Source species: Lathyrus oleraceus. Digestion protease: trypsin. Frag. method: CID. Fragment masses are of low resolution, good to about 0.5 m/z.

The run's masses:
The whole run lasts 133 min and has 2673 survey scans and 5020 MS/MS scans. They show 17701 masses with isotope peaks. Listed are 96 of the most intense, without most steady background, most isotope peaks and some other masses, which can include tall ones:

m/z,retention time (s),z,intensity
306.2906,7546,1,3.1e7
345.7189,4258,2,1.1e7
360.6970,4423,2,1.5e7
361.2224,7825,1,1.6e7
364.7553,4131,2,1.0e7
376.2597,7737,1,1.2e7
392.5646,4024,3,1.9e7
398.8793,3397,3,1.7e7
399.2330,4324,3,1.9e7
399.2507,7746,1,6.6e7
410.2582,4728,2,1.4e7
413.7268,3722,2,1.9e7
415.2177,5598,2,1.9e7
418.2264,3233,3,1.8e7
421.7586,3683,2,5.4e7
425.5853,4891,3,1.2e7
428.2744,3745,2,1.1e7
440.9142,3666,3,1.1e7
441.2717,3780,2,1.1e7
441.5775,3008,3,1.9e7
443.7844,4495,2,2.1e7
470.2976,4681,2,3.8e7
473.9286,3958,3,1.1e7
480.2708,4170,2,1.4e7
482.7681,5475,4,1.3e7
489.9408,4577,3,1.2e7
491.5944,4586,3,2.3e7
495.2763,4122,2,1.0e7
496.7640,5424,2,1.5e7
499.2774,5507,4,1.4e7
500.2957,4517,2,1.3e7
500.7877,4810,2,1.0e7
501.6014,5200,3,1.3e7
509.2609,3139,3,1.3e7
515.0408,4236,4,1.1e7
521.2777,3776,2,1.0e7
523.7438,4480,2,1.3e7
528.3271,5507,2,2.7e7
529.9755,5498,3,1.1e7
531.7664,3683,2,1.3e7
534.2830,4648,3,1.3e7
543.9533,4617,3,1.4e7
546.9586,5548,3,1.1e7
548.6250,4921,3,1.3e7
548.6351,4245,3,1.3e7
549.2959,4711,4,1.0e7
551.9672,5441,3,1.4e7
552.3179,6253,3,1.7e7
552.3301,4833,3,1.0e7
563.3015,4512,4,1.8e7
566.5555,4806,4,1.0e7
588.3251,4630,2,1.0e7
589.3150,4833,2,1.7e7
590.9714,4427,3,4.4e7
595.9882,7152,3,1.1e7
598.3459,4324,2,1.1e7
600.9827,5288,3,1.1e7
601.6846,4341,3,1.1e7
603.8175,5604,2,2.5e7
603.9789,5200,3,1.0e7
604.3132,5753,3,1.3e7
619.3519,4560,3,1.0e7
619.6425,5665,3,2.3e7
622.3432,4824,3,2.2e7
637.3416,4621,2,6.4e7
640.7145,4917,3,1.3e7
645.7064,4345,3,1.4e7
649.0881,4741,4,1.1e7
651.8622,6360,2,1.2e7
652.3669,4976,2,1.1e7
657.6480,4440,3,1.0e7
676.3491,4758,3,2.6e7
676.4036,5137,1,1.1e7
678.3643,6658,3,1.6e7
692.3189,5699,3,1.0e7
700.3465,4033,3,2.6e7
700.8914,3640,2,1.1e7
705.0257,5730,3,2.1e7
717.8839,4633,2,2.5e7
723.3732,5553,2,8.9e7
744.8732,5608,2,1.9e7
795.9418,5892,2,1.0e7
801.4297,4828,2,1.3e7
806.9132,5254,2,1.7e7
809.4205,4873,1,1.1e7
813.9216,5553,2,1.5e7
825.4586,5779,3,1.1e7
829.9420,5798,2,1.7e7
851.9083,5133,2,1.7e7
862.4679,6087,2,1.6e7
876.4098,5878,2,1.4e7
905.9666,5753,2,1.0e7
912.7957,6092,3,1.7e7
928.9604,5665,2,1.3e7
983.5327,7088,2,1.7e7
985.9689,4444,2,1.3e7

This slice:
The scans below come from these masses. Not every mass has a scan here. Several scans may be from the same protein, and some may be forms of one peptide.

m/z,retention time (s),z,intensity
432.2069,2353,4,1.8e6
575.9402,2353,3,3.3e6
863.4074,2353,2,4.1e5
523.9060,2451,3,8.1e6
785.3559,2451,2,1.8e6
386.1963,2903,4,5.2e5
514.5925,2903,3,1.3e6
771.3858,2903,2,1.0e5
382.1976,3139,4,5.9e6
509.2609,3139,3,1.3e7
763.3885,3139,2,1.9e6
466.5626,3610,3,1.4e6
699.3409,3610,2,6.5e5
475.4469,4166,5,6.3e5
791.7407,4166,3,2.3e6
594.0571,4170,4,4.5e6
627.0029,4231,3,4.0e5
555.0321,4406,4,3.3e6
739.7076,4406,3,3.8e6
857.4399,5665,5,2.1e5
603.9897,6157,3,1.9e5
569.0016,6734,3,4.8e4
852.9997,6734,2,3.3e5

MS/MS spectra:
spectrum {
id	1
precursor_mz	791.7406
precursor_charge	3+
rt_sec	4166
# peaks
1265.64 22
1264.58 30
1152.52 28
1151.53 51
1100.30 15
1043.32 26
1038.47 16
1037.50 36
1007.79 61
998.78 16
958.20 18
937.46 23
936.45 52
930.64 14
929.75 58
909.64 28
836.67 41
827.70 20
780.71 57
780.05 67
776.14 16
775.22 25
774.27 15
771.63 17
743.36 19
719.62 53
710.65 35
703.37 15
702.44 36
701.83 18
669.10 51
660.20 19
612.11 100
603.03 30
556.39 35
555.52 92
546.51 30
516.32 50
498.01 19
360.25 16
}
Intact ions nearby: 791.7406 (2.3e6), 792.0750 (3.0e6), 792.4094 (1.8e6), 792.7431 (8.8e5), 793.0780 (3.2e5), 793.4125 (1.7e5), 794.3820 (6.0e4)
Assignments: y3 360.25; y5 516.32; y6 702.44; y8 936.45; y9 1037.50; y10 1151.53; y11 1264.58; y16^2 909.64; b9^2 498.01; b10^2 555.52; b11^2 612.11; b12^2 669.10; b13^2 719.62; b15^2 836.67; b16^2 929.75; b17^2 958.20; b18^2 1007.79; b19^2 1043.32; b10-H2O^2 546.51; b11-H2O^2 603.03; b15-H2O^2 827.70; b18-H2O^2 998.78; b20^2 or y20-H2O^2 1100.30; y6 M+1 703.37; y8 M+1 937.46; y9 M+1 1038.47; y10 M+1 1152.52; y11 M+1 1265.64
Matches: {"RLTGKHETADINTFSWGVANR": "almost certain"}

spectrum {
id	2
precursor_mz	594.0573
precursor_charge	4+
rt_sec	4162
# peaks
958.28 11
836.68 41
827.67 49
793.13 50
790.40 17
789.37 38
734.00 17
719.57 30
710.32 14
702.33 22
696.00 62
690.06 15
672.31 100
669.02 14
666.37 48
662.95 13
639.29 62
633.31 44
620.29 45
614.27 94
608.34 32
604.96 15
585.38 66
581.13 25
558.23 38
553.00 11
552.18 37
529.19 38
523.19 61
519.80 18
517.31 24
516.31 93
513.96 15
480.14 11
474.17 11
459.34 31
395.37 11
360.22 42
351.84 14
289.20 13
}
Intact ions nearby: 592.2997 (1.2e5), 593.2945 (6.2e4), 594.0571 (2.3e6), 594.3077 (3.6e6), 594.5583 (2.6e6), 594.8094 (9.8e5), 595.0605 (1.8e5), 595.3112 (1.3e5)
Same neutral mass as scan 1, in a different charge state and at about the same time. Shared peaks include that scan's b12^2, b13^2, b15^2, b17^2, y3, y5 and y6.
Assignments: y2 289.20; y3 360.22; y4 459.34; y5 516.31; y6 702.33; y6^2 351.84; y7 789.37; y7^2 395.37; y11^2 633.31; b12^2 669.02; b13^2 719.57; b13^3 480.14; b14^2 793.13; b14^3 529.19; b15^2 836.68; b15^3 558.23; b16^3 620.29; b17^2 958.28; b17^3 639.29; b18^3 672.31; b13-H2O^2 710.32; y5 M+1 517.31; y7 M+1 790.40
Matches: {"RLTGKHETADINTFSWGVANR": "almost certain"}

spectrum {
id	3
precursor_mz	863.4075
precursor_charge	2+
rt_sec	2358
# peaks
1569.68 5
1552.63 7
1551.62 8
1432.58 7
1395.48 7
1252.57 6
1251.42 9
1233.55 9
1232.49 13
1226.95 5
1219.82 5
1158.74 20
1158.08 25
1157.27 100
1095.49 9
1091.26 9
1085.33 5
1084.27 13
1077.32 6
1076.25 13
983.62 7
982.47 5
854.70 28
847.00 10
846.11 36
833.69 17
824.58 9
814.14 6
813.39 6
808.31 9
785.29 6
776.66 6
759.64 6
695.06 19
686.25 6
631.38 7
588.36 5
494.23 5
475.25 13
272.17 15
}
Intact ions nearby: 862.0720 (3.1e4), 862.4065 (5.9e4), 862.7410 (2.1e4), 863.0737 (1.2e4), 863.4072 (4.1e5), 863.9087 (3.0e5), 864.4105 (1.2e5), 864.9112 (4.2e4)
Assignments: y4 475.25; y7 824.58; y9 982.47; y10 1095.49; y11 1232.49; y13 1432.58; y14 1569.68; y14^2 785.29; b4 494.23; b5 631.38; b11 1251.42; b14 1551.62; b7-H2O 813.39; p-H2O^2 854.70; b11 M+1 1252.57
Matches: {"RHAEHISAYGEGNER": "almost certain"}

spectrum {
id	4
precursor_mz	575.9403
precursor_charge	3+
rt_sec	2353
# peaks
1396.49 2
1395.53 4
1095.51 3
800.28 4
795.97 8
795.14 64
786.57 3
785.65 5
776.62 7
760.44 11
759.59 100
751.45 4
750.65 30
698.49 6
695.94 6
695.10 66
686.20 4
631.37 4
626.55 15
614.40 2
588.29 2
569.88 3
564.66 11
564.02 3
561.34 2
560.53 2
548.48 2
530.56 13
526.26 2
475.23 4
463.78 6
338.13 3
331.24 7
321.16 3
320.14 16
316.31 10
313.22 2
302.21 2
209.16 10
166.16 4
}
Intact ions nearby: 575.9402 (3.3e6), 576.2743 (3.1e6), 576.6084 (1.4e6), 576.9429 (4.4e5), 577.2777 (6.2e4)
Assignments: y2 331.24; y2^2 166.16; y5 631.37; y5^2 316.31; y6 760.44; y9^2 526.26; y10^2 569.88; y11^2 626.55; y12^2 695.10; y12^3 463.78; y13^2 759.59; y14^2 795.14; y14^3 530.56; b2 209.16; b3 338.13; b4 475.23; b5 588.29; b10 1095.51; b10^2 548.48; b13 1395.53; b13^2 698.49; b14^2 776.62; y2-H2O 313.22; y13-H2O^2 750.65; b3-H2O 320.14; b13 M+1 1396.49
Matches: {"HAEHISAYGEGNERR": "almost certain"}

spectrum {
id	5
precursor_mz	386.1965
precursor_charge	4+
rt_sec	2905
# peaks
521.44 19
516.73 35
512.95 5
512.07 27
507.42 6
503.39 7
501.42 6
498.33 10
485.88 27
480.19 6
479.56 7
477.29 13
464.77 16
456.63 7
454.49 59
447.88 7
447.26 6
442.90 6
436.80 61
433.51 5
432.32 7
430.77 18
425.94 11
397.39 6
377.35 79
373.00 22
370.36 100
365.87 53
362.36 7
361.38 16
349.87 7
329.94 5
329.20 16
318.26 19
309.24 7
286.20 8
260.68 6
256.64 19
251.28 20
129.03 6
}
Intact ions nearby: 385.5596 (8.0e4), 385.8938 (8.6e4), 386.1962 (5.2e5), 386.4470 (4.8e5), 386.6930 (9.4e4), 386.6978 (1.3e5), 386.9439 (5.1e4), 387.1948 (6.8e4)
Assignments: y4 501.42; y4^2 251.28; y6^2 397.39; y7^2 425.94; y8^2 454.49; y9^2 512.07; y11^3 436.80; y12^3 485.88; b5^2 318.26; b8^2 456.63; b9^2 521.44; y3-H2O 370.36
Matches: {"SM[Oxidation]REDGGYEIIKK": "almost certain"}

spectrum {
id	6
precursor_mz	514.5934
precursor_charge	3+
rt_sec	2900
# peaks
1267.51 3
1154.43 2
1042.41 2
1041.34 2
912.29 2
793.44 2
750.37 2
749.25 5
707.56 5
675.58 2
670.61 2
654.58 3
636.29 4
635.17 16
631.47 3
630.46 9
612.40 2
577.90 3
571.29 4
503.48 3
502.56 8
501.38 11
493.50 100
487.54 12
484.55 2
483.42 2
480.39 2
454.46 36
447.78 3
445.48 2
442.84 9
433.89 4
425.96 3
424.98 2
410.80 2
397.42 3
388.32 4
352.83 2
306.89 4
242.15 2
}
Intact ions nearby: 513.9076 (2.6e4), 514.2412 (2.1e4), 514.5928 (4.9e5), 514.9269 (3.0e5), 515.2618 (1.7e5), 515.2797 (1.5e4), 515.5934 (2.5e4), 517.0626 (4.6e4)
Same neutral mass as scan 5, at another charge and at about the same time. The peaks in common include scan 5's y4, y6^2, y7^2 and y8^2.
Assignments: y4 501.38; y5 630.46; y6 793.44; y6^2 397.42; y7^2 425.96; y8^2 454.46; y11^2 654.58; b5 635.17; b7 749.25; b8 912.29; b9 1041.34; b10 1154.43; b10^2 577.90; b11 1267.51; y5-H2O 612.40; b8-H2O^2 447.78; y5 M+1 631.47; b5 M+1 636.29; b7 M+1 750.37; b9 M+1 1042.41
Matches: {"SM[Oxidation]REDGGYEIIKK": "almost certain"}

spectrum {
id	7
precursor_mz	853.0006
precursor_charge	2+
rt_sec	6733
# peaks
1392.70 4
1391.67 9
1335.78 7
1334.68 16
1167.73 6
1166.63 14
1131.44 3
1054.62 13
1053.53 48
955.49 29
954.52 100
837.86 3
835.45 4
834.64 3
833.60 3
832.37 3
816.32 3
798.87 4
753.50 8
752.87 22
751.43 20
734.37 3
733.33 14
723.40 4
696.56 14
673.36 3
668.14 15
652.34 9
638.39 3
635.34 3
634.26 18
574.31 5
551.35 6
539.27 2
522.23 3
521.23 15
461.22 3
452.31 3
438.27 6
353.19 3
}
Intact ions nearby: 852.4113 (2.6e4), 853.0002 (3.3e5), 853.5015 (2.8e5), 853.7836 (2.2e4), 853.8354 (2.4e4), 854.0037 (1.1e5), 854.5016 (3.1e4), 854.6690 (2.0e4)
Assignments: y5 461.22; y6 574.31; y7 673.36; y10 954.52; y11 1053.53; y12 1166.63; y14 1334.68; y14^2 668.14; y15 1391.67; y15^2 696.56; y16^2 752.87; b6 539.27; b7 652.34; b8 751.43; b4-H2O 353.19; b6-H2O 521.23; b7-H2O 634.26; b8-H2O 733.33; a8 723.40; b7-H2O M+1 635.34; y10 M+1 955.49; y11 M+1 1054.62; y12 M+1 1167.73; y14 M+1 1335.78; y15 M+1 1392.70
Matches: {"EAIGPALVPALVLAGEGK": "almost certain"}

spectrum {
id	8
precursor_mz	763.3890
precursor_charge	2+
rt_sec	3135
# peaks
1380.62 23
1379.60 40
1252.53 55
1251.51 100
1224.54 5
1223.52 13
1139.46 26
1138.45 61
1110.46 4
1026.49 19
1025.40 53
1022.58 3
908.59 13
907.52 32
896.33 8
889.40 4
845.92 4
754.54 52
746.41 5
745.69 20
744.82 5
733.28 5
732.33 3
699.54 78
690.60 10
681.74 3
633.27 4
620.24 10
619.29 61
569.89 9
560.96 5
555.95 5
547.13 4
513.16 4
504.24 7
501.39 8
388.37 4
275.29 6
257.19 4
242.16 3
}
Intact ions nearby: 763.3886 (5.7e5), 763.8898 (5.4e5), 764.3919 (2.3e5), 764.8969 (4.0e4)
Against scan 6, this peptide measures about 15.99 Da lighter. Recurring here: scan 6's y4. Moved by the same mass: that scan's b5 to 619.29, b7 to 733.28, b8 to 896.33, b9 to 1025.40, b10 to 1138.45.
Assignments: y2 275.29; y3 388.37; y4 501.39; y8 907.52; y9 1022.58; b4 504.24; b5 619.29; b7 733.28; b8 896.33; b9 1025.40; b9^2 513.16; b10 1138.45; b10^2 569.89; b11 1251.51; b12 1379.60; b12^2 690.60; y2-H2O 257.19; y8-H2O 889.40; a10 1110.46; a11 1223.52; p-H2O^2 754.54; b5 M+1 620.24; y8 M+1 908.59; b9 M+1 1026.49; b10 M+1 1139.46; b11 M+1 1252.53; b12 M+1 1380.62
Matches: {"SMREDGGYEIIKK": "almost certain"}

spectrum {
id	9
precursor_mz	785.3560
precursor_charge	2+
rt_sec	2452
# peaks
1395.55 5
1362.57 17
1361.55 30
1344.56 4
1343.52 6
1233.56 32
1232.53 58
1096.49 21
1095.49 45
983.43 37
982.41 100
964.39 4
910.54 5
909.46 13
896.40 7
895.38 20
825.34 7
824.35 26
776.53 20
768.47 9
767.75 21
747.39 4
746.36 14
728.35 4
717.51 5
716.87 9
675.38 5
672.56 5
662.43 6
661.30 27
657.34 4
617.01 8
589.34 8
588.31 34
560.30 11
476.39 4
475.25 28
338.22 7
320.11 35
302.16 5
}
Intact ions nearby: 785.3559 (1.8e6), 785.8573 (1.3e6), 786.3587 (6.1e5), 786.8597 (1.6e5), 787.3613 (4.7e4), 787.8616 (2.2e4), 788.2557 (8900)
Against scan 4, the neutral mass is about 156.10 Da lighter. Shared peaks include scan 4's b3, b5 and b13. Moved by the same mass, divided by the ion's charge: scan 4's y12^2 to 617.01 (y11^2 here), y14^2 to 716.87 (y13^2 here).
Assignments: y6 661.30; y7 824.35; y8 895.38; y9 982.41; y10 1095.49; y11 1232.53; y11^2 617.01; y12 1361.55; y13^2 716.87; b3 338.22; b5 588.31; b6 675.38; b7 746.36; b8 909.46; b13 1395.55; y9-H2O 964.39; y12-H2O 1343.52; b3-H2O 320.11; b6-H2O 657.34; b7-H2O 728.35; a5 560.30; y4 or b4 475.25; p-H2O^2 776.53; b5 M+1 589.34; y6 M+1 662.43; b7 M+1 747.39; y7 M+1 825.34; y8 M+1 896.40; b8 M+1 910.54; y9 M+1 983.43; y10 M+1 1096.49; y11 M+1 1233.56; y12 M+1 1362.57
Matches: {"HAEHISAYGEGNER": "almost certain"}

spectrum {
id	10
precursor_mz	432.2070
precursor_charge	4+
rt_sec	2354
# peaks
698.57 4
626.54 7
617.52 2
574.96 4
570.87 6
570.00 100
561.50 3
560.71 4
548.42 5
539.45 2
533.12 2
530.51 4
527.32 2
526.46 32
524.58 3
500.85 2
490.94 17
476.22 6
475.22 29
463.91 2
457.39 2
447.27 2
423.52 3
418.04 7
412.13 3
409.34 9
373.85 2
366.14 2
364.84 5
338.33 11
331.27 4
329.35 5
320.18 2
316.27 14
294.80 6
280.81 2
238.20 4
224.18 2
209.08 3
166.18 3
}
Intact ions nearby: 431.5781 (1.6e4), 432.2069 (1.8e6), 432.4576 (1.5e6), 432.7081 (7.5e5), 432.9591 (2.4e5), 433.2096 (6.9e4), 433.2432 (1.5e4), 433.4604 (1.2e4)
The same neutral mass as scan 4, at another charge and at about the same time. Recurring here: that scan's b4, b10^2, b13^2, y2, y5^2, y9^2, y10^2 and y11^2.
Assignments: y2 331.27; y5^2 316.27; y7^2 409.34; y8^2 490.94; y9^2 526.46; y10^2 570.00; y11^2 626.54; b2 209.08; b4 475.22; b7^2 373.85; b10^2 548.42; b13^2 698.57; b3-H2O 320.18; b6^2 or b3 338.33; b4 M+1 476.22
Matches: {"HAEHISAYGEGNERR": "almost certain"}

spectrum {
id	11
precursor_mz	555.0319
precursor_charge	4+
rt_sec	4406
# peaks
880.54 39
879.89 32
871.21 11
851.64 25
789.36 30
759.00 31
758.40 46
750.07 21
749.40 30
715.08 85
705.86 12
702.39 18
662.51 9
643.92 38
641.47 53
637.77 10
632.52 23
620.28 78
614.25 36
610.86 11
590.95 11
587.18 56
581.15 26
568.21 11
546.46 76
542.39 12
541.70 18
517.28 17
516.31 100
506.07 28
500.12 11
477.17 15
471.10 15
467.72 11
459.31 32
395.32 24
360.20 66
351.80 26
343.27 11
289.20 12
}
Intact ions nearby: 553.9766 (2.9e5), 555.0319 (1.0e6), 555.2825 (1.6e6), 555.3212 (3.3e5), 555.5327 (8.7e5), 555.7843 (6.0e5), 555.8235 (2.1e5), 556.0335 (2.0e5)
Relative to scan 1, this peptide measures about 156.10 Da lighter. Recurring here: scan 1's y3, y5 and y6. Shifted by that mass, divided by the ion's charge: that scan's b12^2 to 590.95 (b11^2 here), b13^2 to 641.47 (b12^2 here), b15^2 to 758.40 (b14^2 here), b16^2 to 851.64 (b15^2 here), b17^2 to 879.89 (b16^2 here).
Assignments: y2 289.20; y3 360.20; y4 459.31; y5 516.31; y6 702.39; y6^2 351.80; y7 789.36; y7^2 395.32; b11^2 590.95; b12^2 641.47; b13^2 715.08; b14^2 758.40; b15^2 851.64; b16^2 879.89; b16^3 587.18; b17^3 620.28; b18^3 643.92; b13-H2O^2 705.86; b9^2 or b13^3 477.17; b7-H2O or b14-H2O^2 749.40; y5 M+1 517.28
Matches: {"LTGKHETADINTFSWGVANR": "highly likely"}

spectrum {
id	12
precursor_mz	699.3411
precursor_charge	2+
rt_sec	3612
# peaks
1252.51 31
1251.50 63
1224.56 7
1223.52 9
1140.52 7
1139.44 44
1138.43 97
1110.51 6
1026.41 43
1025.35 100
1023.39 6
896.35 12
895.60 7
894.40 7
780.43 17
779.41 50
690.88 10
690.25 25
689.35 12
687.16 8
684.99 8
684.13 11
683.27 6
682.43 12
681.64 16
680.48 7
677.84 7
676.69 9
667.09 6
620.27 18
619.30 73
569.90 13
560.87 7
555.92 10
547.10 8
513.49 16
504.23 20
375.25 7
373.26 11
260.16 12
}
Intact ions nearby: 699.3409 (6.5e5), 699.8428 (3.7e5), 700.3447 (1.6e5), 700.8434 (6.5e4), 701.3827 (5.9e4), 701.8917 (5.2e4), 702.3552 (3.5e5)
Relative to scan 8, the neutral mass is about 128.10 Da lighter. The peaks in common include scan 8's b4, b5, b8, b9, b10, b10^2 and b11. Shifted by that mass: that scan's y3 to 260.16 (y2 here), y4 to 373.26 (y3 here), y8 to 779.41 (y7 here), y9 to 894.40 (y8 here).
Assignments: y2 260.16; y3 373.26; y7 779.41; y8 894.40; y9 1023.39; b3 375.25; b4 504.23; b5 619.30; b8 896.35; b9 1025.35; b10 1138.43; b10^2 569.90; b11 1251.50; a10 1110.51; a11 1223.52; p-H2O^2 690.25; b5 M+1 620.27; y7 M+1 780.43; b9 M+1 1026.41; b10 M+1 1139.44; b11 M+1 1252.51
Matches: {"SMREDGGYEIIK": "almost certain"}

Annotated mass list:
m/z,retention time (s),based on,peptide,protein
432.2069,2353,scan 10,HAEHISAYGEGNERR,Glutamine synthetase (A1IVX1)
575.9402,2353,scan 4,HAEHISAYGEGNERR,Glutamine synthetase (A1IVX1)
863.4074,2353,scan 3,RHAEHISAYGEGNER,Glutamine synthetase (A1IVX1)
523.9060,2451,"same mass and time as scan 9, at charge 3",HAEHISAYGEGNER,Glutamine synthetase (A1IVX1)
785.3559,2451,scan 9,HAEHISAYGEGNER,Glutamine synthetase (A1IVX1)
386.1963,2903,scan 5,SM[Oxidation]REDGGYEIIKK,Glutamine synthetase (A1IVX1)
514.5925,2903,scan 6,SM[Oxidation]REDGGYEIIKK,Glutamine synthetase (A1IVX1)
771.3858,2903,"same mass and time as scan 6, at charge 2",SM[Oxidation]REDGGYEIIKK,Glutamine synthetase (A1IVX1)
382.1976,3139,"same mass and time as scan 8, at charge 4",SMREDGGYEIIKK,Glutamine synthetase (A1IVX1)
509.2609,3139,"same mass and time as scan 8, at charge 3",SMREDGGYEIIKK,Glutamine synthetase (A1IVX1)
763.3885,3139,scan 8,SMREDGGYEIIKK,Glutamine synthetase (A1IVX1)
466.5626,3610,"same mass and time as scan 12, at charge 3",SMREDGGYEIIK,Glutamine synthetase (A1IVX1)
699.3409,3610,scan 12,SMREDGGYEIIK,Glutamine synthetase (A1IVX1)
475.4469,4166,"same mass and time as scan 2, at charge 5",RLTGKHETADINTFSWGVANR,Glutamine synthetase (A1IVX1)
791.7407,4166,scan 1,RLTGKHETADINTFSWGVANR,Glutamine synthetase (A1IVX1)
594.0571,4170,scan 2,RLTGKHETADINTFSWGVANR,Glutamine synthetase (A1IVX1)
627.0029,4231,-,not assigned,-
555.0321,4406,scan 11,LTGKHETADINTFSWGVANR,Glutamine synthetase (A1IVX1)
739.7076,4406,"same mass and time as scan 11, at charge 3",LTGKHETADINTFSWGVANR,Glutamine synthetase (A1IVX1)
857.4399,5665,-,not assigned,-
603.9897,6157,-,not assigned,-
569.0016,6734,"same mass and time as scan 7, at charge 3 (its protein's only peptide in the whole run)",EAIGPALVPALVLAGEGK,UDP-arabinopyranose mutase (A0A9D5B3S8) (rests on one peptide)
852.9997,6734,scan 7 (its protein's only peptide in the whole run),EAIGPALVPALVLAGEGK,UDP-arabinopyranose mutase (A0A9D5B3S8) (rests on one peptide)

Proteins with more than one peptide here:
- Scans 1, 2, 3, 4, 5, 6, 8, 9, 10, 11 and 12: 7 peptides of Glutamine synthetase (gs, A1IVX1). These scans cover residues 256-268 and 276-311 of its 356 residues.